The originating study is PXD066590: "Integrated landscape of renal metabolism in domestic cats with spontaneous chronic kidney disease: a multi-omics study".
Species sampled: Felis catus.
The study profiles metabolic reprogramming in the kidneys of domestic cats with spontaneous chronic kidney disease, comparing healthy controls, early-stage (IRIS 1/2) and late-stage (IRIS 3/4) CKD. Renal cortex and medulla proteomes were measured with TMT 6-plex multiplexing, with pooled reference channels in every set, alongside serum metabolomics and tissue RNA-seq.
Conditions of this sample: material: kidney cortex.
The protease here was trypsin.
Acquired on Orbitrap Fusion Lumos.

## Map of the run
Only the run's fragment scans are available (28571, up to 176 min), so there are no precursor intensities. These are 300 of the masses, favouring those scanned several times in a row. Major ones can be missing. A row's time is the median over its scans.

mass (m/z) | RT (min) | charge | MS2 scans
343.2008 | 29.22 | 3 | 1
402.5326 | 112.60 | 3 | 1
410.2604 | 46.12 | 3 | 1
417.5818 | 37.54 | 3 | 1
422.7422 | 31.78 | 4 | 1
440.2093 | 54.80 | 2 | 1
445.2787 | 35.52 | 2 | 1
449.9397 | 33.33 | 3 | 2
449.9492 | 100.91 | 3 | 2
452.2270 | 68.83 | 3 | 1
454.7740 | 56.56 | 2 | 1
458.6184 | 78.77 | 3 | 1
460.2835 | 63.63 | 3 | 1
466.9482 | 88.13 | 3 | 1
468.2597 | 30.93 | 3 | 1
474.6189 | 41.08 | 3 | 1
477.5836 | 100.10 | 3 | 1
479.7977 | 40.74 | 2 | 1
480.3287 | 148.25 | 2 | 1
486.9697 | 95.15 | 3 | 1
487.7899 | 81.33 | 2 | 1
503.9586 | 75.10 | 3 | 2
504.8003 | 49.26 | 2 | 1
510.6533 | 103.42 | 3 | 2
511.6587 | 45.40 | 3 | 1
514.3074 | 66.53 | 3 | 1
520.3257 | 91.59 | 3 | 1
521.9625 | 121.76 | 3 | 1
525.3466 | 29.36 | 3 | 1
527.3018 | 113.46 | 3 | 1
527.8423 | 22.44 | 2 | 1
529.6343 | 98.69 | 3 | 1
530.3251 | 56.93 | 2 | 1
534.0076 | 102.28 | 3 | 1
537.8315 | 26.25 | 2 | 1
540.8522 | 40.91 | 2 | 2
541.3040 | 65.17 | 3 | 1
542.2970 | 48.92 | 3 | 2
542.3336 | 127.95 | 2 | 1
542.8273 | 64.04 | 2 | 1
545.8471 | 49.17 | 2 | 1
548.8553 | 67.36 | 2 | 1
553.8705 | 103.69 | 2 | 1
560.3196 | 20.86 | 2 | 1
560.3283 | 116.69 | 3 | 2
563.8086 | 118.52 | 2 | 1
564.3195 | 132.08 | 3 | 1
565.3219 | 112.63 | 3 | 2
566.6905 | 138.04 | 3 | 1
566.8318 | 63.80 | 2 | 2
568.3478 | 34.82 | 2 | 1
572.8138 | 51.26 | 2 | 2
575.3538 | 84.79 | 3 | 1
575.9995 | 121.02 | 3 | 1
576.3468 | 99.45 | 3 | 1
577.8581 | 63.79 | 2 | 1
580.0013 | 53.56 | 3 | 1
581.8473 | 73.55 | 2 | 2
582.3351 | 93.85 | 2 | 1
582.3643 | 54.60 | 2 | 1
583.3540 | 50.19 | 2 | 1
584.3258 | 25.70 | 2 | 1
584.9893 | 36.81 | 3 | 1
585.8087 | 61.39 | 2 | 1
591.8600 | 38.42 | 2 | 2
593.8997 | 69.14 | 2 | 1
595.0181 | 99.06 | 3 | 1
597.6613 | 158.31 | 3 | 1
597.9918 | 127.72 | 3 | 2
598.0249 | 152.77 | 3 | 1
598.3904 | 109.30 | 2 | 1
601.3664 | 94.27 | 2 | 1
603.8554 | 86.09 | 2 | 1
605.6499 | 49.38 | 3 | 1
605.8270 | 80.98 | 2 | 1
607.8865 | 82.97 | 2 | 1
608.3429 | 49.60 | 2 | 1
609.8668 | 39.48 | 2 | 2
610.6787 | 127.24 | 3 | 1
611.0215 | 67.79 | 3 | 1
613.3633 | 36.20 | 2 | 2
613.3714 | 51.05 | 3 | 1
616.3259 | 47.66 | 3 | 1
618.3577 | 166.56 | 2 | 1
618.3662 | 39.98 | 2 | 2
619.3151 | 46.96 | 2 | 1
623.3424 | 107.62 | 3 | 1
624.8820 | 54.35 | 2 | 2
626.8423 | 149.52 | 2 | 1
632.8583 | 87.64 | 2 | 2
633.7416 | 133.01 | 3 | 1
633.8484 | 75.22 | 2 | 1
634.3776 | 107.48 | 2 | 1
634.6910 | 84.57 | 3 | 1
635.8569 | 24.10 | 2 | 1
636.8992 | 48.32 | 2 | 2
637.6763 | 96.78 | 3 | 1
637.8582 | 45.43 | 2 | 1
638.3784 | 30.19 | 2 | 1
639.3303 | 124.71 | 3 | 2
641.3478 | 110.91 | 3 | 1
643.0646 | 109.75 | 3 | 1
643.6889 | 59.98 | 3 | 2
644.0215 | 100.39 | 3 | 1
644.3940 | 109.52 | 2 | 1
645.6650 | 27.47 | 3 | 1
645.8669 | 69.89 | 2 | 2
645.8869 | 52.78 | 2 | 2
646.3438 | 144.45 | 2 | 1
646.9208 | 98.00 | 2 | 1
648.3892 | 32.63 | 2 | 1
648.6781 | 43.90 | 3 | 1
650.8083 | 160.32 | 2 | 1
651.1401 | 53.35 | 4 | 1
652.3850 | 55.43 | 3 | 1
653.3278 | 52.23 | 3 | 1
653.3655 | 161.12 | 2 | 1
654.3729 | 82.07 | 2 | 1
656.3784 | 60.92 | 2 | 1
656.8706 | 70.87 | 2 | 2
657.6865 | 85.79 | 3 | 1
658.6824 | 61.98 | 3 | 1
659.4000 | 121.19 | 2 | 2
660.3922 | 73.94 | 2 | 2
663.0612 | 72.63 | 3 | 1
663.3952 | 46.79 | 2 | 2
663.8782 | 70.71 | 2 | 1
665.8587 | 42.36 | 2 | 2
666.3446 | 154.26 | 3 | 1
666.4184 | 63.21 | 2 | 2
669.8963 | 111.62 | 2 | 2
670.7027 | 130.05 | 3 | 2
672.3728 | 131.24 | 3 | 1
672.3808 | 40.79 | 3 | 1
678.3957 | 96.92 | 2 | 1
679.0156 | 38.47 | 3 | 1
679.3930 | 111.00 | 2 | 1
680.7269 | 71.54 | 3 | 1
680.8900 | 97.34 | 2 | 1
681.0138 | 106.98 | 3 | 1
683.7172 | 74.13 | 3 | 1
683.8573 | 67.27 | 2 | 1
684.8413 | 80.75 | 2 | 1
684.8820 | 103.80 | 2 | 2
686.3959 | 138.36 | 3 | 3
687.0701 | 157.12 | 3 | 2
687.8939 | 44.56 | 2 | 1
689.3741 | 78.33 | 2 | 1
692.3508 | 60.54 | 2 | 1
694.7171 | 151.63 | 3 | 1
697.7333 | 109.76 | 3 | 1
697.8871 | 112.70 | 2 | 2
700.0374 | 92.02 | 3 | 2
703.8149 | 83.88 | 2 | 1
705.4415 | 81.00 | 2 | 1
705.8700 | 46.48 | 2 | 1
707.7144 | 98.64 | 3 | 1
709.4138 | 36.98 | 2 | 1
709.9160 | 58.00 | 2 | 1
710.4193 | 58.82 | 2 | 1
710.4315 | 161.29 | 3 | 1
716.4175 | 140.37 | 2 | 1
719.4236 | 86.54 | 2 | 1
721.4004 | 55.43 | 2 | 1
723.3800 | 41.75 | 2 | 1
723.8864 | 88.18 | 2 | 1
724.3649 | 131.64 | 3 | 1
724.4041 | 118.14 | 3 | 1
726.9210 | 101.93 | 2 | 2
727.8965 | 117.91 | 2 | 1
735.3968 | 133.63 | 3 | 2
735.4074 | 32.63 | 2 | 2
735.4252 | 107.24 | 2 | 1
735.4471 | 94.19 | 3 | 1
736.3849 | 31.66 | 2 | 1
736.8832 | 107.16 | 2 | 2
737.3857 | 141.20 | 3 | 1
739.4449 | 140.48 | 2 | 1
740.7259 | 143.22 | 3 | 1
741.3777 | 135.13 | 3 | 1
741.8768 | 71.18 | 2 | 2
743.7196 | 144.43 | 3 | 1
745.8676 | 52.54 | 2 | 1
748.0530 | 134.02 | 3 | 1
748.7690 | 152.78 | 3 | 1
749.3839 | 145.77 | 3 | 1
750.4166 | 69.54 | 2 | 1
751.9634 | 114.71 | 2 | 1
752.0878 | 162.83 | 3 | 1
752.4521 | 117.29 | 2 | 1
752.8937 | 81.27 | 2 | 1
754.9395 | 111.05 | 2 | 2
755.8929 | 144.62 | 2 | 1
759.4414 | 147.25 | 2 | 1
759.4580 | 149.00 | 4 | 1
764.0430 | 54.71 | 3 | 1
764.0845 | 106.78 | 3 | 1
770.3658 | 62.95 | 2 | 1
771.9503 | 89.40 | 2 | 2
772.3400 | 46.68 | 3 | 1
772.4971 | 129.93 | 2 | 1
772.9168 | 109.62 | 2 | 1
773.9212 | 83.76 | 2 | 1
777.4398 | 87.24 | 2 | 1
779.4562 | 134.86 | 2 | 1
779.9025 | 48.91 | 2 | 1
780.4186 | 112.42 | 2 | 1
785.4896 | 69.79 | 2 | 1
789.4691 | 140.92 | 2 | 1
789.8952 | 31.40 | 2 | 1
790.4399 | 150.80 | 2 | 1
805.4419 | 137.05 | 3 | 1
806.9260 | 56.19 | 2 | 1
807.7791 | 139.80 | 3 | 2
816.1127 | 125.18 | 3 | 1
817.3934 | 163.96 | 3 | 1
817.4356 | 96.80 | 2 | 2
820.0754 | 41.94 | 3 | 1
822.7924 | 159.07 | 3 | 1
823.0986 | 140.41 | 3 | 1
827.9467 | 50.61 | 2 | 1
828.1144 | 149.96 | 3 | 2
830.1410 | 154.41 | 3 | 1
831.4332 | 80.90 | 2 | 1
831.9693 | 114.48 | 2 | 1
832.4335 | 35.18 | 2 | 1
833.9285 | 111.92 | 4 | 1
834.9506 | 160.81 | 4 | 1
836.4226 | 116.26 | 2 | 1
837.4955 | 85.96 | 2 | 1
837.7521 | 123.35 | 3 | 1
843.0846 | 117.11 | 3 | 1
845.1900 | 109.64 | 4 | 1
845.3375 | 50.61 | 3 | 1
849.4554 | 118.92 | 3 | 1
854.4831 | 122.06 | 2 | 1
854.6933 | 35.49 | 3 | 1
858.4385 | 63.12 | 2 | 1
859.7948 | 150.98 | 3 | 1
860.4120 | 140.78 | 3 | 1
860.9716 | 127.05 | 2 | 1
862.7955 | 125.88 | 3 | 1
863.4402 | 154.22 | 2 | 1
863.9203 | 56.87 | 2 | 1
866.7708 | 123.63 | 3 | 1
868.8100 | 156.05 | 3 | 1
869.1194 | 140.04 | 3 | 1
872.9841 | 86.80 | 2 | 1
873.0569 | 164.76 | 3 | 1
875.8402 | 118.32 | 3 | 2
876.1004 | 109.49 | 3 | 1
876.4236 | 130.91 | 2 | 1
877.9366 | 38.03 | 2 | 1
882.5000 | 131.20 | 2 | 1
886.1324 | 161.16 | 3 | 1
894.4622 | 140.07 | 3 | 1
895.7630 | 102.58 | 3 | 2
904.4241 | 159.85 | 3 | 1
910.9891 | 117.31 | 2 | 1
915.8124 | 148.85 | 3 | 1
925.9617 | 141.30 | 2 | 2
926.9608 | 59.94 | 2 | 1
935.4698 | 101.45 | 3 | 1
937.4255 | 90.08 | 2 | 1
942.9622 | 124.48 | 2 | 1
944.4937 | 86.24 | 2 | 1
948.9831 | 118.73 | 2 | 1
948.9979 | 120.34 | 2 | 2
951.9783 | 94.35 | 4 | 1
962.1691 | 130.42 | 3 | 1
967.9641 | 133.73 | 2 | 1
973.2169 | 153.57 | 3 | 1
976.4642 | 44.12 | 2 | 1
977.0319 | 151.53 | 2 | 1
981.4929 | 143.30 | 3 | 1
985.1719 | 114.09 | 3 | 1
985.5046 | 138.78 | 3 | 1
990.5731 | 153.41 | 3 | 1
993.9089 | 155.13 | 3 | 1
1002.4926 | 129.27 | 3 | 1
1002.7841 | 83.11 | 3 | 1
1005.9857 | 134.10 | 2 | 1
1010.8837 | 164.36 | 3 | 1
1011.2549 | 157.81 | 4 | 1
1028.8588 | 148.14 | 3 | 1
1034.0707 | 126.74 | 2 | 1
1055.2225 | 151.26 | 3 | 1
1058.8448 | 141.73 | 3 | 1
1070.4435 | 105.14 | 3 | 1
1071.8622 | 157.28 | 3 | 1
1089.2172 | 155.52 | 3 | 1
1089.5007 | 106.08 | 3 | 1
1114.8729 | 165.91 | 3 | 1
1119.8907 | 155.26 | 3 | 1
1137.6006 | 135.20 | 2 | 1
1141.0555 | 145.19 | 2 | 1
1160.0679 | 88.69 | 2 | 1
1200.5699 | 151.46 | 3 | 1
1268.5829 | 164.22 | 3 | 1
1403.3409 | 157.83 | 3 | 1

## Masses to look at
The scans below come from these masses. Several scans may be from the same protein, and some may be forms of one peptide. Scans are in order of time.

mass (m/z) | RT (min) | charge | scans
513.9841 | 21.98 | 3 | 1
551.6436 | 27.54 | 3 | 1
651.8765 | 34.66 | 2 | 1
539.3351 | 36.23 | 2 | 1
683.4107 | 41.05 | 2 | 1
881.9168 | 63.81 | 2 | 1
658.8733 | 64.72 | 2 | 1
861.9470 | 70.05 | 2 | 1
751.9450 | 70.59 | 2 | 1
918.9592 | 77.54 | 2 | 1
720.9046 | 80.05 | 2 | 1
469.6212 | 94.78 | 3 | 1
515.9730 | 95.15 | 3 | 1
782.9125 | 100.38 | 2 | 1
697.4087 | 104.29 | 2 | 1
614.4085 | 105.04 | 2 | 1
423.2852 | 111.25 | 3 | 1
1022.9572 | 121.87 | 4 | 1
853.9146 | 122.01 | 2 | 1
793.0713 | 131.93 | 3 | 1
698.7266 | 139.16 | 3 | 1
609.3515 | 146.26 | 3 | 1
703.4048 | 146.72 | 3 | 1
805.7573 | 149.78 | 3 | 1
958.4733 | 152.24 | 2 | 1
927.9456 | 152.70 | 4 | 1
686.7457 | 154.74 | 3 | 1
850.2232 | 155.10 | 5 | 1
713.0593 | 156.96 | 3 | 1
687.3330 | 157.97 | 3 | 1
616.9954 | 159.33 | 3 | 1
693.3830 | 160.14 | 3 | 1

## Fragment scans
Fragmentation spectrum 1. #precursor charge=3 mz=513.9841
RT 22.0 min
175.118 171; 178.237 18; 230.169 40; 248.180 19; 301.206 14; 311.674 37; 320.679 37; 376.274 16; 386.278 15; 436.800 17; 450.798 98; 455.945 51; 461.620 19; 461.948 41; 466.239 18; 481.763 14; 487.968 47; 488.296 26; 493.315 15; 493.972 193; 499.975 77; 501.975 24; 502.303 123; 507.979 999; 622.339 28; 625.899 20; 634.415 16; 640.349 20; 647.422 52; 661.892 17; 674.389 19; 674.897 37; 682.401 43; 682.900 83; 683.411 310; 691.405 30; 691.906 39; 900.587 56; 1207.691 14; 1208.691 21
Top hit: [TMT6plex]-ALK[TMT6plex]EPPRDR
Reliability: confident, 99%
Other contenders: n/a
Protein: Large ribosomal subunit protein uL11 (A0ABI7XD17)
Peak identities:
175.12: y1
640.35: y5
320.68: y5²⁺
301.21: b1
386.28: b3²⁺
900.59: b4
450.80: b4²⁺
625.90: b7²⁺
683.41: b8²⁺
622.34: y5-H2O
311.67: y5-H2O²⁺
674.90: b8-NH3²⁺
507.98: p-H2O³⁺
466.24: internal PPRD
230.17: intact tag

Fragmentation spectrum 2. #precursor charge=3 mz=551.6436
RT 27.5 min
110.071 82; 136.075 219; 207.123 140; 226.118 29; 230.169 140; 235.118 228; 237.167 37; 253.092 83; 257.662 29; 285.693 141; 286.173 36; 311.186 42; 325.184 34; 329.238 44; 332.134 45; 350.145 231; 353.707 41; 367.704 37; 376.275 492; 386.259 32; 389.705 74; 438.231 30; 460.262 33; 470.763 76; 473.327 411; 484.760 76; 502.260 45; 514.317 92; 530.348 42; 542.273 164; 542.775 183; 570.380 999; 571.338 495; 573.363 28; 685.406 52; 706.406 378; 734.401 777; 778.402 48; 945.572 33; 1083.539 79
Top hit: [TMT6plex]-VGQGYPHDPPK[TMT6plex]
Reliability: confident, 99%
Other contenders: n/a
Protein: Ubiquitin conjugating enzyme E2 M (UBE2M, A0ABI8APN5)
Peak identities:
376.28: y1
473.33: y2
237.17: y2²⁺
570.38: y3
285.69: y3²⁺
685.41: y4
460.26: y6²⁺
329.24: b1
386.26: b2
514.32: b3
571.34: b4
734.40: b5
484.76: b7²⁺
1083.54: b8
542.27: b8²⁺
706.41: a5
207.12: internal PH-CO
235.12: internal PH
253.09: internal HD
350.15: internal PHD
110.07: immonium H
136.08: immonium Y
230.17: intact tag
542.78: b8²⁺ isotope

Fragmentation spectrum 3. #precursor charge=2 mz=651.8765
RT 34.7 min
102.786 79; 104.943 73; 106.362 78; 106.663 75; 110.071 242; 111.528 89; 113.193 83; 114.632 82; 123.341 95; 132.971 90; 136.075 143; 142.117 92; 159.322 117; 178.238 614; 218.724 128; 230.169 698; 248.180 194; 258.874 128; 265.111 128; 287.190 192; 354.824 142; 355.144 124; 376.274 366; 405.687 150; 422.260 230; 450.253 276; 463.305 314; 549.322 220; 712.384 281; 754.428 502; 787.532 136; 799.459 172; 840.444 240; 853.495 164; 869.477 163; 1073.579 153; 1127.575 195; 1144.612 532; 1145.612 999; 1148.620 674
Top hit: [TMT6plex]-GYVYQSK[TMT6plex]
Reliability: confident, 99%
Other contenders: n/a
Protein: Acyl-coenzyme A amino acid N-acyltransferase 2-like (MRPL50, A0ABI7WL16)
Peak identities:
376.27: y1
463.31: y2
754.43: y4
853.50: y5
287.19: b1
450.25: b2
549.32: b3
712.38: b4
840.44: b5
422.26: a2
136.08: immonium Y
230.17: intact tag

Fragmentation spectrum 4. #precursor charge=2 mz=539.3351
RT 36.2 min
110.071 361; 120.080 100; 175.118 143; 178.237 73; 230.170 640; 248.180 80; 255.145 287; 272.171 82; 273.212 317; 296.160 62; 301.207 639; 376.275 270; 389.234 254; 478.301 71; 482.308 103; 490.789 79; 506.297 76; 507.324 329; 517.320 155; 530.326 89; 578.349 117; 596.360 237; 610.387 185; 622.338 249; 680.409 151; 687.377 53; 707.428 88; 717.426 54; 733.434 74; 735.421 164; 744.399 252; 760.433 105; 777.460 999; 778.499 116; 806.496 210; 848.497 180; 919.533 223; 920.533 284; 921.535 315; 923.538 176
Top hit: [TMT6plex]-APPTPLPR
Reliability: confident, 99%
Other contenders: n/a
Protein: V-type proton ATPase subunit a (ATP6V0A4, A0ABI7WKZ2)
Peak identities:
175.12: y1
272.17: y2
482.31: y4
680.41: y6
777.46: y7
389.23: y7²⁺
301.21: b1
596.36: b4
806.50: b6
255.15: y2-NH3
760.43: y7-NH3
578.35: b4-H2O
273.21: a1
778.50: a6
530.33: p-H2O²⁺
296.16: internal PPT
506.30: internal PPTPL
230.17: intact tag

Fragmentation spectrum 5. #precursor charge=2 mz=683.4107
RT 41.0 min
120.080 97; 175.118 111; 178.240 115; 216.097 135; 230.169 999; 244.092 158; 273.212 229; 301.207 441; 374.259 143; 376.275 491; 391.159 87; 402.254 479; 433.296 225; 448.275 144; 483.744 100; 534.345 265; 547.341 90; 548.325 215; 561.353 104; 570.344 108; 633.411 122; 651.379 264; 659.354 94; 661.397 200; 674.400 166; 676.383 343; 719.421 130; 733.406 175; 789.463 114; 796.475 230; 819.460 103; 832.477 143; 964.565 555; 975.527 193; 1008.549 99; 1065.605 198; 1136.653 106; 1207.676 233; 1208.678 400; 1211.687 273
Top hit: [TMT6plex]-ATPAYVTGK[TMT6plex]
Reliability: confident, 99%
Other contenders: n/a
Protein: V-type proton ATPase subunit a (ATP6V0A4, A0ABI7WKZ2)
Peak identities:
376.28: y1
433.30: y2
534.35: y3
633.41: y4
796.48: y5
964.57: y7
1065.61: y8
301.21: b1
402.25: b2
570.34: b4
733.41: b5
832.48: b6
273.21: a1
374.26: a2
674.40: p-H2O²⁺
230.17: intact tag

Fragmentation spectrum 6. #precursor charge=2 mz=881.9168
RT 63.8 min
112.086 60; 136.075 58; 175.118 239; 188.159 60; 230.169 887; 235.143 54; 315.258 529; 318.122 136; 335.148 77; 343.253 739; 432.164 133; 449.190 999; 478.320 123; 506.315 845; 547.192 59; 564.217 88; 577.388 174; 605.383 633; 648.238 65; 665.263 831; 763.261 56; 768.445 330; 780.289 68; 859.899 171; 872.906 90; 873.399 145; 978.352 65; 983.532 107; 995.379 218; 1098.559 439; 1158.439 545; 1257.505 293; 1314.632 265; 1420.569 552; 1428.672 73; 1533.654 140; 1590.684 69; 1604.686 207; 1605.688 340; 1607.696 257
Top hit: [TMT6plex]-LYVYNTDTDNC[Carbamidomethyl]R
Reliability: confident, 99%
Other contenders: n/a
Protein: PDZ GRASP-type domain-containing protein (GORASP2, A0ABI7YVC2)
Peak identities:
175.12: y1
335.15: y2
449.19: y3
564.22: y4
665.26: y5
780.29: y6
995.38: y8
1158.44: y9
1257.51: y10
1420.57: y11
343.25: b1
506.32: b2
605.38: b3
768.45: b4
983.53: b6
1098.56: b7
1314.63: b9
1428.67: b10
318.12: y2-NH3
432.16: y3-NH3
547.19: y4-NH3
648.24: y5-NH3
763.26: y6-NH3
978.35: y8-NH3
315.26: a1
478.32: a2
577.39: a3
872.91: p-H2O²⁺
873.40: p-NH3²⁺
112.09: immonium R-NH3
136.08: immonium Y
230.17: intact tag

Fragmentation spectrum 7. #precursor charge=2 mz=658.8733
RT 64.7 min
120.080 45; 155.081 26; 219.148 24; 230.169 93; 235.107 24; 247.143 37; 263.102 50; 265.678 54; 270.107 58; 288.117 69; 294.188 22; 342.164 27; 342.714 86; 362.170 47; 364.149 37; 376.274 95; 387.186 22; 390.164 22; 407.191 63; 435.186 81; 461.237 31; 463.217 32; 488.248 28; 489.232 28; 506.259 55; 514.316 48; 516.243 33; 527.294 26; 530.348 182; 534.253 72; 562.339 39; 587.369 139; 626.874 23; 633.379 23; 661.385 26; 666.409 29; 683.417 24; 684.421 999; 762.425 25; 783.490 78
Top hit: ATDFVVPGPGK[TMT6plex]
Reliability: confident, 99%
Other contenders: n/a
Protein: Isocitrate dehydrogenase [NADP] (IDH1, A0ABI7YFB6)
Peak identities:
376.27: y1
530.35: y3
587.37: y4
684.42: y5
342.71: y5²⁺
783.49: y6
288.12: b3
435.19: b4
534.25: b5
155.08: b2-H2O
270.11: b3-H2O
516.24: b5-H2O
407.19: a4
506.26: a5
219.15: internal FV-CO
235.11: internal DF-CO
247.14: internal FV
263.10: internal DF
362.17: internal DFV
364.15: internal TDF
461.24: internal DFVV
463.22: internal TDFV
120.08: immonium F
230.17: intact tag

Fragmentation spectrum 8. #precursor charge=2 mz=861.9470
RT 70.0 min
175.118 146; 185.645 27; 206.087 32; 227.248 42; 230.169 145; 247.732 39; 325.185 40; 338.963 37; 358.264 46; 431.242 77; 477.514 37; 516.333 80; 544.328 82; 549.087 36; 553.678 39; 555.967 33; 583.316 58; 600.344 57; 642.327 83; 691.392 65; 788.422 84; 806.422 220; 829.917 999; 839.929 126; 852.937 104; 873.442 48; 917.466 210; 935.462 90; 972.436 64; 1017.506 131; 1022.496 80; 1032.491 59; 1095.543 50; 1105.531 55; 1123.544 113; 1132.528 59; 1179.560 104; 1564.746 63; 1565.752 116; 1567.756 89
Top hit: [TMT6plex]-GSGIFDESTPVQTR
Reliability: confident, 99%
Other contenders: n/a
Protein: Jupiter microtubule associated homolog 2 (JPT2, A0ABI7WC84)
Peak identities:
175.12: y1
600.34: y5
788.42: y7
917.47: y8
1032.49: y9
1179.56: y10
431.24: b3
544.33: b4
691.39: b5
806.42: b6
935.46: b7
1022.50: b8
1123.54: b9
583.32: y5-NH3
1105.53: b9-H2O
516.33: a4
1095.54: a9
852.94: p-H2O²⁺
325.19: internal PVQ
230.17: intact tag

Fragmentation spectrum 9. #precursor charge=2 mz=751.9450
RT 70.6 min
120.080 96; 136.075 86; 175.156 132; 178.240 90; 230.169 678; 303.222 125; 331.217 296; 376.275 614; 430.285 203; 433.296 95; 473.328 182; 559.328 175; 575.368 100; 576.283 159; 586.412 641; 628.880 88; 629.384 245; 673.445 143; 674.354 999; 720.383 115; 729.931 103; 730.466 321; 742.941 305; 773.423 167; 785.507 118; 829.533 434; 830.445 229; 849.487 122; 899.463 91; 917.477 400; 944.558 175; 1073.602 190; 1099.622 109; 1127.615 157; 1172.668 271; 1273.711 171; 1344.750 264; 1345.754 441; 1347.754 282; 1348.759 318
Top hit: [TMT6plex]-TVEDVGSPLK[TMT6plex]
Reliability: confident, 99%
Other contenders: n/a
Protein: Integrin subunit alpha 3 (ITGA3, A0ABI7Z194)
Peak identities:
376.28: y1
586.41: y3
673.45: y4
730.47: y5
829.53: y6
944.56: y7
1073.60: y8
1172.67: y9
331.22: b1
430.29: b2
559.33: b3
674.35: b4
773.42: b5
830.45: b6
917.48: b7
1127.62: b9
899.46: b7-H2O
303.22: a1
1099.62: a9
742.94: p-H2O²⁺
230.17: intact tag

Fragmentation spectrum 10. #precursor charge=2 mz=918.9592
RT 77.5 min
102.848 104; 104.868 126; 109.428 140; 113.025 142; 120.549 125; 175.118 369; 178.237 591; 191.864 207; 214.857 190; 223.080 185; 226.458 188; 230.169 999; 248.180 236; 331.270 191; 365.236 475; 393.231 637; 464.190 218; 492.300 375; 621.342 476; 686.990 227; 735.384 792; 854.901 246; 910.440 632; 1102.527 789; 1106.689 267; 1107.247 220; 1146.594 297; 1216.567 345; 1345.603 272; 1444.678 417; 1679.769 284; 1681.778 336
Top hit: [TMT6plex]-YVENPSQVLNC[Carbamidomethyl]ER
Reliability: confident, 99%
Other contenders: n/a
Protein: Nucleoporin 155 (NUP155, A0ABI7ZY25)
Peak identities:
175.12: y1
464.19: y3
1102.53: y9
1216.57: y10
1345.60: y11
1444.68: y12
393.23: b1
492.30: b2
621.34: b3
735.38: b4
1146.59: b8
365.24: a1
910.44: p-NH3²⁺
230.17: intact tag

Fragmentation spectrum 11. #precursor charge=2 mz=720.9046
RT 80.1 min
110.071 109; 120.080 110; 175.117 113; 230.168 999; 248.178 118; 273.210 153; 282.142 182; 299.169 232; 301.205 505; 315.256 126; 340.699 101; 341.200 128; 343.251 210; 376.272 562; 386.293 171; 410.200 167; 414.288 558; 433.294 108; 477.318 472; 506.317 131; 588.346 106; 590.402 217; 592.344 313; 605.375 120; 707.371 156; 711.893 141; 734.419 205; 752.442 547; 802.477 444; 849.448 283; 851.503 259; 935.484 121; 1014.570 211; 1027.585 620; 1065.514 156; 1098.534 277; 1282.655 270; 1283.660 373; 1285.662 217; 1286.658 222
Top hit: [TMT6plex]-LYLDDSEK[TMT6plex]
Reliability: confident, 99%
Other contenders: n/a
Protein: RAN binding protein 2 (RANBP2, A0ABI7W1R7)
Peak identities:
376.27: y1
592.34: y3
707.37: y4
935.48: y6
1098.53: y7
343.25: b1
506.32: b2
734.42: b4
849.45: b5
1065.51: b7
315.26: a1
711.89: p-H2O²⁺
230.17: intact tag

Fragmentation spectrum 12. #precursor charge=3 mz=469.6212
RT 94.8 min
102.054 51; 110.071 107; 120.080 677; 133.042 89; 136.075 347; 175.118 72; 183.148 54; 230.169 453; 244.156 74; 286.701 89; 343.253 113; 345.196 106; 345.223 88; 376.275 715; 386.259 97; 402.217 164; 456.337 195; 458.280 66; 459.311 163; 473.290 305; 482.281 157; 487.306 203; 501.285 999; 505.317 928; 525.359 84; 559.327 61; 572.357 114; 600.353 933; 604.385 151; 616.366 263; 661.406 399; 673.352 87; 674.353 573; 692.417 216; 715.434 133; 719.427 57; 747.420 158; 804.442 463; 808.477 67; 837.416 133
Top hit: [TMT6plex]-LLC[Carbamidomethyl]VPIHGIR
Reliability: fairly confident, 90%
Other contenders: n/a
Protein: Inositol-1-monophosphatase (IMPA1, A0ABI7W7E2)
Peak identities:
175.12: y1
345.22: y3
482.28: y4
692.42: y6
343.25: b1
456.34: b2
616.37: b3
715.43: b4
110.07: immonium H
133.04: immonium C(cam)
230.17: intact tag
Further peaks fit a co-eluting peptide: [TMT6plex]-DGVVFGVEK[TMT6plex], 3+, precursor 469.95. Ions: y1 376.28, b2 402.22, b3 501.29, y2 505.32, b4 600.35, y3 604.39, y4 661.41, b5 747.42, b6 804.44, y5 808.48

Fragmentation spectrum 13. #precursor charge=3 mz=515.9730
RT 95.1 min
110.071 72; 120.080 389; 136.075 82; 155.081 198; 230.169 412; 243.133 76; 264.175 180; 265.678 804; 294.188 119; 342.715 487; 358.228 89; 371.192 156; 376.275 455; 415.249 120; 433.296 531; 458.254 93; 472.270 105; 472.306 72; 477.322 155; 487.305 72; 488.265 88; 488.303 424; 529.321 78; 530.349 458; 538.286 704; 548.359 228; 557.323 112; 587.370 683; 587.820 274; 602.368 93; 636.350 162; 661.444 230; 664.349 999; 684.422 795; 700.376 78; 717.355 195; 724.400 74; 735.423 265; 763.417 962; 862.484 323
Against scan 7, this peptide measures about 229.17 Da heavier. The peaks in common include scan 7's y1, y3, y4, y5 and y5²⁺. Shifted by that mass: that scan's b4 to 664.35, b5 to 763.42.
Top hit: [TMT6plex]-ATDFVVPGPGK[TMT6plex]
Reliability: confident, 99%
Other contenders: n/a
Protein: Isocitrate dehydrogenase [NADP] (IDH1, A0ABI7YFB6)
Peak identities:
376.28: y1
433.30: y2
530.35: y3
265.68: y3²⁺
587.37: y4
294.19: y4²⁺
684.42: y5
342.72: y5²⁺
664.35: b4
763.42: b5
862.48: b6
636.35: a4
735.42: a5
155.08: internal PG
120.08: immonium F
230.17: intact tag

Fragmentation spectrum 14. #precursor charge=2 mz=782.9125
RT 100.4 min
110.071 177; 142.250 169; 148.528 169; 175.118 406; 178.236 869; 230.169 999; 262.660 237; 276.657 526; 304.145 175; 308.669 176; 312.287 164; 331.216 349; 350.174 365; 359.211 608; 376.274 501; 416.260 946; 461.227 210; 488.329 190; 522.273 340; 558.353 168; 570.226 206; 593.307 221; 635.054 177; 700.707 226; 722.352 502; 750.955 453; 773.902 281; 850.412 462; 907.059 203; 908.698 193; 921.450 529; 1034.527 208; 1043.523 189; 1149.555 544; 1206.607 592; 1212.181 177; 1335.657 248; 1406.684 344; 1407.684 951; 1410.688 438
Top hit: [TMT6plex]-EYAEQALDQLR
Reliability: confident, 99%
Other contenders: n/a
Protein: Acyl-coenzyme A amino acid N-acyltransferase 2-like (MRPL50, A0ABI7WL16)
Peak identities:
175.12: y1
416.26: y3
1206.61: y10
359.21: b1
522.27: b2
593.31: b3
722.35: b4
850.41: b5
921.45: b6
1034.53: b7
1149.56: b8
331.22: a1
773.90: p-H2O²⁺
230.17: intact tag

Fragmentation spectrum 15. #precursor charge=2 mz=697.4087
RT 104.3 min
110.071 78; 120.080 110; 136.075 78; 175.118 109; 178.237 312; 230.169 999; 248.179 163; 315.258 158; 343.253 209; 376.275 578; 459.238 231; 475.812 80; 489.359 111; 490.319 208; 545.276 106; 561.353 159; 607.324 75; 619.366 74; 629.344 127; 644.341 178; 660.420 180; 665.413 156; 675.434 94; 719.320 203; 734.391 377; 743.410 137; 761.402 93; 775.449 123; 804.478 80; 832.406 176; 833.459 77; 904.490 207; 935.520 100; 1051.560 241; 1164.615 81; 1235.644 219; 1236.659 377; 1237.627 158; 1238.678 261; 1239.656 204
Top hit: [TMT6plex]-LFEDVANK[TMT6plex]
Reliability: confident, 99%
Other contenders: n/a
Protein: Ubiquitin carboxyl-terminal hydrolase 47 (USP47, A0ABI7XNR2)
Peak identities:
376.28: y1
561.35: y3
660.42: y4
775.45: y5
1051.56: y7
343.25: b1
490.32: b2
619.37: b3
734.39: b4
833.46: b5
904.49: b6
315.26: a1
120.08: immonium F
230.17: intact tag
Further peaks fit a co-eluting peptide: [TMT6plex]-NDMELWK[TMT6plex], 2+, precursor 697.38. Ions: b2 459.24, y3 675.43, b4 719.32, y4 804.48, b5 832.41, y5 935.52

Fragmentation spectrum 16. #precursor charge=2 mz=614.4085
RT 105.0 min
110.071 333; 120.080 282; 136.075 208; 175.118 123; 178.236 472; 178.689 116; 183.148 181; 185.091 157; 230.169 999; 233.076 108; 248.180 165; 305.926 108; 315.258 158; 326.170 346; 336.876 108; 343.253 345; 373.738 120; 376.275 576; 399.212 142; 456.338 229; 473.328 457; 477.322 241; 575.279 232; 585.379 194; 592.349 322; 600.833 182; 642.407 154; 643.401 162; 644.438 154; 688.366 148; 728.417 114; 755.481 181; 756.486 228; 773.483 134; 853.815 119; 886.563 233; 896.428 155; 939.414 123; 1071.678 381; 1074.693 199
Top hit: [TMT6plex]-LIEGLPK[TMT6plex]
Reliability: fairly confident, 95%
Other contenders: n/a
Protein: Large ribosomal subunit protein mL37 (MRPL37, A0ABI7YJP6)
Peak identities:
376.28: y1
473.33: y2
343.25: b1
456.34: b2
585.38: b3
755.48: b5
315.26: a1
230.17: intact tag

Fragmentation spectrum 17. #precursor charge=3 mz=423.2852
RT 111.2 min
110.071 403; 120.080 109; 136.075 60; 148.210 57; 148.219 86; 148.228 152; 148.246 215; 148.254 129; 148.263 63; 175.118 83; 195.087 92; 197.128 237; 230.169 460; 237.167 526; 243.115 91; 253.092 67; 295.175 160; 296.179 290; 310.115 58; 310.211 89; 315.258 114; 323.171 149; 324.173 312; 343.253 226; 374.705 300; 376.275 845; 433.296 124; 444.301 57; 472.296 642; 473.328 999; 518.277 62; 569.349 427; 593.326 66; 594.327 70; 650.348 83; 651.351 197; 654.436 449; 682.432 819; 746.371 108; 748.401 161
Top hit: [TMT6plex]-IEPLLPK[TMT6plex]
Reliability: confident, 98%
Other contenders: n/a
Protein: Large ribosomal subunit protein uL1m (MRPL1, A0ABI7ZLU2)
Peak identities:
376.28: y1
473.33: y2
237.17: y2²⁺
343.25: b1
472.30: b2
569.35: b3
682.43: b4
315.26: a1
444.30: a2
654.44: a4
230.17: intact tag

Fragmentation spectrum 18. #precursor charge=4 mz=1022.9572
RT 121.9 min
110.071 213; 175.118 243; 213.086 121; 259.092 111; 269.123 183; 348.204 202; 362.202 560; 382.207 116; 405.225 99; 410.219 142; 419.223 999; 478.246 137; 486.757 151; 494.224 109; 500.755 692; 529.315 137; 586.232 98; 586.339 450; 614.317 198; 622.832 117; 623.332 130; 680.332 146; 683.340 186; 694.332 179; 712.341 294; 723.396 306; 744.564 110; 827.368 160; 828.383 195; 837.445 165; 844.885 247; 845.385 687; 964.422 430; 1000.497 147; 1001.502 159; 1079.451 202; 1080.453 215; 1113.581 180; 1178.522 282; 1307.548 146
Top hit: [TMT6plex]-EGLGHNYLGGC[Carbamidomethyl]SPTEEEEPDPGNLEVDHDFFQDR
Reliability: fairly confident, 90%
Other contenders: n/a
Protein: FAD-dependent oxidoreductase domain-containing protein 1 (FOXRED1, A0ABI7YWZ9)
Peak identities:
175.12: y1
712.34: y5
827.37: y6
964.42: y7
1079.45: y8
1178.52: y9
1307.55: y10
844.89: y14²⁺
529.32: b3
586.34: b4
723.40: b5
362.20: b5²⁺
837.45: b6
419.22: b6²⁺
1000.50: b7
500.76: b7²⁺
1113.58: b8
614.32: b10²⁺
694.33: b11²⁺
410.22: b6-H2O²⁺
828.38: b14-NH3²⁺
213.09: internal PD
259.09: internal EE
269.12: internal PGN
382.21: internal PGNL
586.23: internal PTEEE
110.07: immonium H
1001.50: b7 isotope
1080.45: y8 isotope

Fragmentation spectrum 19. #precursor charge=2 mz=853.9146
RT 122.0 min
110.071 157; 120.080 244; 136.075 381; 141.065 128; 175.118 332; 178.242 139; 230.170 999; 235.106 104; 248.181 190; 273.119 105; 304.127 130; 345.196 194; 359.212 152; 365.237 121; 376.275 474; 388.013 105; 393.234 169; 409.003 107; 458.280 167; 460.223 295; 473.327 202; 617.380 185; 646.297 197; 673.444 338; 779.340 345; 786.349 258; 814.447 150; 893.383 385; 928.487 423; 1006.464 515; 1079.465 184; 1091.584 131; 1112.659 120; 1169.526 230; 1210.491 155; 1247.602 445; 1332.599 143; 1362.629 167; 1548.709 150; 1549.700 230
Top hit: [TMT6plex]-DDGFDNLYYVTR
Reliability: confident, 99%
Other contenders: n/a
Protein: CST complex subunit STN1 (STN1, A0ABI7VZ08)
Peak identities:
175.12: y1
814.45: y6
928.49: y7
1247.60: y10
1362.63: y11
345.20: b1
460.22: b2
779.34: b5
893.38: b6
1006.46: b7
1169.53: b8
1332.60: b9
646.30: b4-H2O
120.08: immonium F
136.08: immonium Y
230.17: intact tag

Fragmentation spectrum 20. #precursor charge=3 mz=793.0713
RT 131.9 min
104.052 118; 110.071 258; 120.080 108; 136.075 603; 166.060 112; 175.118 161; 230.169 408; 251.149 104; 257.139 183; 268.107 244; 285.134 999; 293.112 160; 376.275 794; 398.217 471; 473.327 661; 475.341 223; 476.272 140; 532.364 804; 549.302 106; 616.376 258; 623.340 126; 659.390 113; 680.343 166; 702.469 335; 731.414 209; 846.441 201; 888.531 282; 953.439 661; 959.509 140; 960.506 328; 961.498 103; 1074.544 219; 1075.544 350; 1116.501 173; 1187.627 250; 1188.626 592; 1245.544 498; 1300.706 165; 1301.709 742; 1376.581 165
Top hit: [TMT6plex]-TGYESGEYEMLGEGLGVK[TMT6plex]
Reliability: confident, 99%
Other contenders: n/a
Protein: Dynactin subunit 2 (DCTN2, A0ABI7YXV2)
Peak identities:
376.28: y1
475.34: y2
532.36: y3
702.47: y5
888.53: y7
680.34: b4
953.44: b7
1116.50: b8
1245.54: b9
1376.58: b10
104.05: immonium M
136.08: immonium Y
230.17: intact tag

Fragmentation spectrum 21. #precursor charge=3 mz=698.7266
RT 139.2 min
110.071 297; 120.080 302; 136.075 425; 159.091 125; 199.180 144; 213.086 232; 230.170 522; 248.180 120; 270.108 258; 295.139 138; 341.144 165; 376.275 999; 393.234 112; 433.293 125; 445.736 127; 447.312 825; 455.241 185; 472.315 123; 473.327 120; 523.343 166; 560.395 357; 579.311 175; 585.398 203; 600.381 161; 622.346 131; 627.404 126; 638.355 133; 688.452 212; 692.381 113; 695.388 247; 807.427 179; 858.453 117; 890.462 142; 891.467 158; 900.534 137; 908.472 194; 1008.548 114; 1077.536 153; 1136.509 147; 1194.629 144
Top hit: LLGPDAAINLTDPDGALAK[TMT6plex]
Reliability: fairly confident, 90%
Other contenders: n/a
Protein: Dynactin subunit 2 (DCTN2, A0ABI7YXV2)
Peak identities:
376.28: y1
447.31: y2
560.40: y3
688.45: y5
900.53: y7
638.36: b7
1194.63: b12
393.23: y6-H2O²⁺
199.18: a2
270.11: internal GPD
341.14: internal GPDA
230.17: intact tag

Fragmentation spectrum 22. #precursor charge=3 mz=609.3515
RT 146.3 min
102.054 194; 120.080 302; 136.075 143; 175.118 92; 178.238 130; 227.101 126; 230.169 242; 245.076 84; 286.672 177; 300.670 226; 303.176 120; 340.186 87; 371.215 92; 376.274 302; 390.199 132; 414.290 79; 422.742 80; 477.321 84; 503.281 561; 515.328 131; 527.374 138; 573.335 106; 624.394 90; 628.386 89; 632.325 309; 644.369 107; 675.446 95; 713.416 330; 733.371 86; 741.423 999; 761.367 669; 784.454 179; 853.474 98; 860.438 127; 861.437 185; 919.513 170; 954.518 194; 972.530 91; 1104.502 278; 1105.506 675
Top hit: [TMT6plex]-WSPIASTLPELVQR
Reliability: confident, 99%
Other contenders: n/a
Protein: Dynactin subunit 2 (DCTN2, A0ABI7YXV2)
Peak identities:
175.12: y1
303.18: y2
515.33: y4
644.37: y5
741.42: y6
371.22: y6²⁺
503.28: b2
713.42: b4
784.45: b5
972.53: b7
853.47: b6-H2O
954.52: b7-H2O
340.19: internal LPE
102.05: immonium E
230.17: intact tag

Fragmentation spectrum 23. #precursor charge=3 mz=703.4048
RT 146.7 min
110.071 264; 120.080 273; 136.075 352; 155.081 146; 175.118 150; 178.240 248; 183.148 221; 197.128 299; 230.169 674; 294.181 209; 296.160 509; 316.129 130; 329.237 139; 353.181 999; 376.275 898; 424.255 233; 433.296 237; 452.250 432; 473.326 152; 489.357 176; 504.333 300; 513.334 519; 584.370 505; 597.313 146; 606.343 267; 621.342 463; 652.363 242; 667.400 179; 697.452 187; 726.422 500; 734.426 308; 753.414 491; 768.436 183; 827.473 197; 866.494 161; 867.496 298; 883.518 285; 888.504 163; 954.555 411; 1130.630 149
Top hit: [TMT6plex]-VYEIPGLEPITYAGK[TMT6plex]
Reliability: confident, 99%
Other contenders: n/a
Protein: Large ribosomal subunit protein mL37 (MRPL37, A0ABI7YJP6)
Peak identities:
376.28: y1
433.30: y2
504.33: y3
667.40: y4
768.44: y5
329.24: b1
621.34: b3
734.43: b4
888.50: b6
1130.63: b8
136.08: immonium Y
230.17: intact tag
Further peaks fit a co-eluting peptide: [TMT6plex]-AFTGFIVEADTPGVQIGR, 3+, precursor 703.05. Ions: y1 175.12, b4 606.34, y7 726.42, b5 753.41, y8 827.47, b6 866.49

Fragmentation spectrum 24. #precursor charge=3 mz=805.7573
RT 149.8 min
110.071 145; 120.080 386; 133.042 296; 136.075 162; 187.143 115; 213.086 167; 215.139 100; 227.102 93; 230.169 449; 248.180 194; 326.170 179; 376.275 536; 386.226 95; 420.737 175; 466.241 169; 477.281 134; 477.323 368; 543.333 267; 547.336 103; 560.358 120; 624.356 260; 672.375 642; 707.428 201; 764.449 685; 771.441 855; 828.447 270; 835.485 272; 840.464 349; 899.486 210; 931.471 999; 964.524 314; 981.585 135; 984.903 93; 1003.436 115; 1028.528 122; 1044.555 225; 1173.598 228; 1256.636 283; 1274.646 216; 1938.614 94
Top hit: [TMT6plex]-ALEEVC[Carbamidomethyl]IETIEAGFM[Oxidation]TK[TMT6plex]
Reliability: confident, 99%
Other contenders: n/a
Protein: Isocitrate dehydrogenase [NADP] (IDH1, A0ABI7YFB6)
Peak identities:
376.28: y1
477.32: y2
624.36: y3
828.45: y5
899.49: y6
1028.53: y7
543.33: b3
672.38: b4
771.44: b5
931.47: b6
1044.56: b7
1173.60: b8
1274.65: b9
560.36: y3-CH4SO
707.43: y4-CH4SO
764.45: y5-CH4SO
835.49: y6-CH4SO
964.52: y7-CH4SO
1256.64: b9-H2O
187.14: internal TI-CO
215.14: internal TI
120.08: immonium F
133.04: immonium C(cam)
230.17: intact tag

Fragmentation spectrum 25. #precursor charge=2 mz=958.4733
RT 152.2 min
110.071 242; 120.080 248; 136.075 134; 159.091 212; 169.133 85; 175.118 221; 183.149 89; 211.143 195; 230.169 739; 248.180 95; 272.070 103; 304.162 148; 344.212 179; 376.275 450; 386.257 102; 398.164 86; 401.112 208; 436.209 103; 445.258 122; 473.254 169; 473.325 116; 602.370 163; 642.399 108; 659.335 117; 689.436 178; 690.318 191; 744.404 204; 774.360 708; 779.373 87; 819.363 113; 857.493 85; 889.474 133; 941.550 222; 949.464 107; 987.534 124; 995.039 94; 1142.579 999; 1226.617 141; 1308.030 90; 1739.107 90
Top hit: [TMT6plex]-NEWDPIIEWAEER
Reliability: confident, 99%
Other contenders: n/a
Protein: ATP synthase mitochondrial F1 complex assembly factor 2 (ATPAF2, A0ABI8ADU1)
Peak identities:
175.12: y1
304.16: y2
690.32: y5
819.36: y6
1142.58: y9
344.21: b1
473.25: b2
659.34: b3
774.36: b4
1226.62: b8
445.26: a2
949.46: p-H2O²⁺
183.15: internal PI-CO
211.14: internal PI
159.09: immonium W
230.17: intact tag

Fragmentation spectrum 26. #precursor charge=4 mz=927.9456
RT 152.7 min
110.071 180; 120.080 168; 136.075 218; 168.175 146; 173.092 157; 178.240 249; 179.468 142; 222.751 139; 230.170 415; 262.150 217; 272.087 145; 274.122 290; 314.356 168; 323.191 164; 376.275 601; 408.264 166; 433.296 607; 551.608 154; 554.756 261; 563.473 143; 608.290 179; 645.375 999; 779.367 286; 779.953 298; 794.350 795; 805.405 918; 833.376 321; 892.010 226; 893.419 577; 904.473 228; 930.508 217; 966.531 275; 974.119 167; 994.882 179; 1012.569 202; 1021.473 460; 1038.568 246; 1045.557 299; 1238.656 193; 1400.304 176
Top hit: [TMT6plex]-NYDGDVQSDSVAQGYGSLGMMTSVLVC[Carbamidomethyl]PDGK[TMT6plex]
Reliability: fairly confident, 90%
Other contenders: n/a
Protein: Isocitrate dehydrogenase [NADP] (IDH1, A0ABI7YFB6)
Peak identities:
376.28: y1
433.30: y2
645.38: y4
323.19: y4²⁺
805.41: y5
904.47: y6
794.35: b5
893.42: b6
1021.47: b7
136.08: immonium Y
230.17: intact tag

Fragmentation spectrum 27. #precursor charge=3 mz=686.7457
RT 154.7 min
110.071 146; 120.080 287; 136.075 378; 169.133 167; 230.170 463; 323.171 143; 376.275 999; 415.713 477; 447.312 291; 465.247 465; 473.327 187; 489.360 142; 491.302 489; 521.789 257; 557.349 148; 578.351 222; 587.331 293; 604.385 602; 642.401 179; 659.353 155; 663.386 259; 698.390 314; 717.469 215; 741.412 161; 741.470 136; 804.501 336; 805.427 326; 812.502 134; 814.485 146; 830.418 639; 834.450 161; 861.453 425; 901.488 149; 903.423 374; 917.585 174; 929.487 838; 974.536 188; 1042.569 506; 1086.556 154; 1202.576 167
Top hit: [TMT6plex]-SDQVNGVLVLSLLDK[TMT6plex]
Reliability: confident, 99%
Other contenders: n/a
Protein: Caveolae associated protein 1 (CAVIN1, A0ABI7WNE3)
Peak identities:
376.28: y1
491.30: y2
604.39: y3
717.47: y4
804.50: y5
917.59: y6
659.35: b4
830.42: b6
929.49: b7
1042.57: b8
901.49: a7
230.17: intact tag

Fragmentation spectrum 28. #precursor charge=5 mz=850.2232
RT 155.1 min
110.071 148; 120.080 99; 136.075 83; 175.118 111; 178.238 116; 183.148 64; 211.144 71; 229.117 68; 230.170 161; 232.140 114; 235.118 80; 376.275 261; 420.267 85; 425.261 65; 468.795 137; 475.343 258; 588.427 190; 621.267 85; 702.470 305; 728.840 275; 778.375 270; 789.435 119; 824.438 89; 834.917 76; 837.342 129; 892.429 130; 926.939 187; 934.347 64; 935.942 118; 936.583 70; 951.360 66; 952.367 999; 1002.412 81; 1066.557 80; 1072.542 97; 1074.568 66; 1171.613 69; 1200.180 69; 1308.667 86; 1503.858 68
Top hit: [TMT6plex]-DLGMMIHEQGDVIDSIEANVENAEVHVQQANQQLSR
Reliability: fairly confident, 90%
Other contenders: n/a
Protein: Syntaxin-7 (STX7, A0ABI7XLM4)
Peak identities:
175.12: y1
1072.54: y9
1171.61: y10
1308.67: y11
728.84: b11²⁺
778.38: b12²⁺
834.92: b13²⁺
892.43: b14²⁺
935.94: b15²⁺
926.94: b15-H2O²⁺
110.07: immonium H
230.17: intact tag
Further peaks fit a co-eluting peptide: [TMT6plex]-C[Carbamidomethyl]C[Carbamidomethyl]ATDDPPAC[Carbamidomethyl]YAHVFDEFK[TMT6plex]PLVEEPHNLVK[TMT6plex], 5+, precursor 850.03. Ions: y1 376.28, y2 475.34, y3 588.43, b3 621.27, y4 702.47, b5 837.34, y6 936.58, b6 952.37, y11 1503.86

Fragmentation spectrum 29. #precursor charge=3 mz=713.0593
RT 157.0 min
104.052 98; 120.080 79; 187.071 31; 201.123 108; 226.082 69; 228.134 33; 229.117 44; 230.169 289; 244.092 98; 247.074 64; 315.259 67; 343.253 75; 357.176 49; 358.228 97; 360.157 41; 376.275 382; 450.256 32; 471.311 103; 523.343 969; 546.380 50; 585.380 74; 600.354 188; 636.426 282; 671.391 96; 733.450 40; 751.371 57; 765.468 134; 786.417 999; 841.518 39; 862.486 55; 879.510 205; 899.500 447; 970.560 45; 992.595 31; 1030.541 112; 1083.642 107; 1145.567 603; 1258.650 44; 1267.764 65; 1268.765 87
Top hit: [TMT6plex]-QLEADIMDINEIFK[TMT6plex]
Reliability: confident, 99%
Other contenders: n/a
Protein: Syntaxin-7 (STX7, A0ABI7XLM4)
Peak identities:
376.28: y1
523.34: y2
636.43: y3
765.47: y4
879.51: y5
992.60: y6
358.23: b1
471.31: b2
600.35: b3
671.39: b4
786.42: b5
899.50: b6
1030.54: b7
1145.57: b8
1258.65: b9
862.49: y5-NH3
187.07: internal AD
201.12: internal DI-CO
226.08: internal NE-H2O
228.13: internal IN
229.12: internal DI
244.09: internal NE
247.07: internal MD
357.18: internal INE
360.16: internal DIM
104.05: immonium M
120.08: immonium F
230.17: intact tag

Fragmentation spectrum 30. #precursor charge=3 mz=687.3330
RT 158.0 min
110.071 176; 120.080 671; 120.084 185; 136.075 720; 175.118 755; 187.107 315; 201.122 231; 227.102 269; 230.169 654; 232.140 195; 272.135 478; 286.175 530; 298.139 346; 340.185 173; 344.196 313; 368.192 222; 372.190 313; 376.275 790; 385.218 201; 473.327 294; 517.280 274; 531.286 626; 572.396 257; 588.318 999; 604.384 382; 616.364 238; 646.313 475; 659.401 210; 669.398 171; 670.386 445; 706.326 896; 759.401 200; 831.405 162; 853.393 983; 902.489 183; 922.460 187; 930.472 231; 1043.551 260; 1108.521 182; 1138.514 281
Top hit: [TMT6plex]-EMTDFVADYLDGIEGR
Reliability: confident, 99%
Other contenders: n/a
Protein: Growth factor receptor bound protein 10 (GRB10, A0ABI7X492)
Peak identities:
175.12: y1
232.14: y2
531.29: y5
646.31: y6
759.40: y7
922.46: y8
1108.52: y10
706.33: b4
853.39: b5
1138.51: b8
120.08: immonium F
136.08: immonium Y
230.17: intact tag

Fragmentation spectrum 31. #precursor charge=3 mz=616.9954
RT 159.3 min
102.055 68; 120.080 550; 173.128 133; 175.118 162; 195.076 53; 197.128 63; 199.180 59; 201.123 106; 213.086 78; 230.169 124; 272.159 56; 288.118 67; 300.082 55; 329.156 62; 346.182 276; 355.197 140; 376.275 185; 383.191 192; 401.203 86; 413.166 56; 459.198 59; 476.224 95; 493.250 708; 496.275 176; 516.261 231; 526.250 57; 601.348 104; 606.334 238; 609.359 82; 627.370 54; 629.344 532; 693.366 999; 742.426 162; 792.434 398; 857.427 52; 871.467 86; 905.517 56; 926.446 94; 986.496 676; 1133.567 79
Top hit: ETGLLLDDSLVSLFGNR
Reliability: confident, 99%
Other contenders: n/a
Protein: Peroxiredoxin-5 (A0ABI7YRC6)
Peak identities:
175.12: y1
346.18: y3
493.25: y4
606.33: y5
693.37: y6
792.43: y7
905.52: y8
288.12: b3
401.20: b4
627.37: b6
857.43: b8
329.16: y3-NH3
476.22: y4-NH3
213.09: b2-H2O
383.19: b4-H2O
496.28: b5-H2O
609.36: b6-H2O
926.45: b9-H2O
102.06: a1
173.13: internal SL-CO
201.12: internal SL
272.16: internal TGL
120.08: immonium F

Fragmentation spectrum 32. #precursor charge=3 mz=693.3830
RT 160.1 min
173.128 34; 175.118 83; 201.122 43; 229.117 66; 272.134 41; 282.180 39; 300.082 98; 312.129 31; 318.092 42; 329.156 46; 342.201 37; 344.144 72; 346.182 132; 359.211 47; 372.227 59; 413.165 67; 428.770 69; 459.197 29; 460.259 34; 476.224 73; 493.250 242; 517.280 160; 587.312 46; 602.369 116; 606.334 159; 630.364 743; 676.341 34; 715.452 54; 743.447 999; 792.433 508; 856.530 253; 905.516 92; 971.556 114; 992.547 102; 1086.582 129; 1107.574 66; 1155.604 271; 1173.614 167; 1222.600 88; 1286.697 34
Relative to scan 31, this peptide measures about 229.16 Da heavier. Recurring here: scan 31's y1, y3, y4, y5, y7 and y8. Moved by the same mass: that scan's b3 to 517.28, b4 to 630.36, b6 to 856.53, b8 to 1086.58.
Top hit: [TMT6plex]-ETGLLLDDSLVSLFGNR
Reliability: confident, 99%
Other contenders: n/a
Protein: Peroxiredoxin-5 (A0ABI7YRC6)
Peak identities:
175.12: y1
346.18: y3
493.25: y4
606.33: y5
792.43: y7
905.52: y8
992.55: y9
1107.57: y10
1222.60: y11
359.21: b1
460.26: b2
517.28: b3
630.36: b4
743.45: b5
856.53: b6
971.56: b7
1086.58: b8
1173.61: b9
1286.70: b10
272.13: y2-NH3
329.16: y3-NH3
476.22: y4-NH3
676.34: y6-NH3
1155.60: b9-H2O
602.37: a4
715.45: a5
173.13: internal SL-CO
201.12: internal SL
229.12: internal LD
300.08: internal DDS-H2O
318.09: internal DDS
342.20: internal LLD
344.14: internal LDD

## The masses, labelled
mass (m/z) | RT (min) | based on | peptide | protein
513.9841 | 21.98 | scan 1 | [TMT6plex]-ALK[TMT6plex]EPPRDR | Large ribosomal subunit protein uL11 (A0ABI7XD17)
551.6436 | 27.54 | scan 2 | [TMT6plex]-VGQGYPHDPPK[TMT6plex] | UBE2M
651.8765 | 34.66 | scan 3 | [TMT6plex]-GYVYQSK[TMT6plex] | MRPL50
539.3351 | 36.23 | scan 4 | [TMT6plex]-APPTPLPR | ATP6V0A4
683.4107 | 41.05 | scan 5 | [TMT6plex]-ATPAYVTGK[TMT6plex] | ATP6V0A4
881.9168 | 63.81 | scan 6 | [TMT6plex]-LYVYNTDTDNC[Carbamidomethyl]R | GORASP2
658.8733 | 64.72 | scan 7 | ATDFVVPGPGK[TMT6plex] | IDH1
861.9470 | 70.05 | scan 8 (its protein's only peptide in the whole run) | [TMT6plex]-GSGIFDESTPVQTR | JPT2 (rests on one peptide)
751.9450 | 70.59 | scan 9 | [TMT6plex]-TVEDVGSPLK[TMT6plex] | ITGA3
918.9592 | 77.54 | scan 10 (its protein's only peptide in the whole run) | [TMT6plex]-YVENPSQVLNC[Carbamidomethyl]ER | NUP155 (rests on one peptide)
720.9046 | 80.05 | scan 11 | [TMT6plex]-LYLDDSEK[TMT6plex] | RANBP2
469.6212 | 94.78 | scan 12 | [TMT6plex]-LLC[Carbamidomethyl]VPIHGIR | IMPA1
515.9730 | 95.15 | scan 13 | [TMT6plex]-ATDFVVPGPGK[TMT6plex] | IDH1
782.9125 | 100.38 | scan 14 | [TMT6plex]-EYAEQALDQLR | MRPL50
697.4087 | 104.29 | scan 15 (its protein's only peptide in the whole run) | [TMT6plex]-LFEDVANK[TMT6plex] | USP47 (rests on one peptide)
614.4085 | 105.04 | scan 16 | [TMT6plex]-LIEGLPK[TMT6plex] | MRPL37
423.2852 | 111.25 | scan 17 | [TMT6plex]-IEPLLPK[TMT6plex] | MRPL1
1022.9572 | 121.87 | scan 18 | [TMT6plex]-EGLGHNYLGGC[Carbamidomethyl]SPTEEEEPDPGNLEVDHDFFQDR | FOXRED1
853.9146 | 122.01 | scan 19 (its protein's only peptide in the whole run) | [TMT6plex]-DDGFDNLYYVTR | STN1 (rests on one peptide)
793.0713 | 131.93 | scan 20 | [TMT6plex]-TGYESGEYEMLGEGLGVK[TMT6plex] | DCTN2
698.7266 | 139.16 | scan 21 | LLGPDAAINLTDPDGALAK[TMT6plex] | DCTN2
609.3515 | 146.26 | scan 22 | [TMT6plex]-WSPIASTLPELVQR | DCTN2
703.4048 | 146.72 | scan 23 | [TMT6plex]-VYEIPGLEPITYAGK[TMT6plex] | MRPL37
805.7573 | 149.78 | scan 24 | [TMT6plex]-ALEEVC[Carbamidomethyl]IETIEAGFM[Oxidation]TK[TMT6plex] | IDH1
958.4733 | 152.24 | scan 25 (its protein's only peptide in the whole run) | [TMT6plex]-NEWDPIIEWAEER | ATPAF2 (rests on one peptide)
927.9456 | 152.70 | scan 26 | [TMT6plex]-NYDGDVQSDSVAQGYGSLGMMTSVLVC[Carbamidomethyl]PDGK[TMT6plex] | IDH1
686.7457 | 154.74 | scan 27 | [TMT6plex]-SDQVNGVLVLSLLDK[TMT6plex] | CAVIN1
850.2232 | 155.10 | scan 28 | [TMT6plex]-DLGMMIHEQGDVIDSIEANVENAEVHVQQANQQLSR | STX7
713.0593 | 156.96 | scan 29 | [TMT6plex]-QLEADIMDINEIFK[TMT6plex] | STX7
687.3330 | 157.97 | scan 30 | [TMT6plex]-EMTDFVADYLDGIEGR | GRB10
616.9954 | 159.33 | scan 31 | ETGLLLDDSLVSLFGNR | Peroxiredoxin-5 (A0ABI7YRC6)
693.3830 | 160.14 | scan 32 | [TMT6plex]-ETGLLLDDSLVSLFGNR | Peroxiredoxin-5 (A0ABI7YRC6)

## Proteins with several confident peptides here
- Scans 3 and 14: 2 peptides of Acyl-coenzyme A amino acid N-acyltransferase 2-like (MRPL50, A0ABI7WL16). These scans cover residues 62-68 and 356-366 of its 440 residues.
- Scans 4 and 5: 2 peptides of V-type proton ATPase subunit a (ATP6V0A4, A0ABI7WKZ2). These scans cover residues 92-99 and 169-177 of its 848 residues.
- Scans 7, 13, 24 and 26: 3 peptides of Isocitrate dehydrogenase [NADP] (IDH1, A0ABI7YFB6). These scans cover residues 141-151, 282-312 and 369-385 of its 425 residues.
- Scans 16 and 23: 2 peptides of Large ribosomal subunit protein mL37 (MRPL37, A0ABI7YJP6). These scans cover residues 49-63 and 128-134 of its 423 residues.
- Scans 20, 21 and 22: 3 peptides of Dynactin subunit 2 (DCTN2, A0ABI7YXV2). These scans cover residues 81-98, 159-177 and 323-336 of its 441 residues.
- Scans 28 and 29: 2 peptides of Syntaxin-7 (STX7, A0ABI7XLM4). These scans cover residues 177-226 of its 261 residues.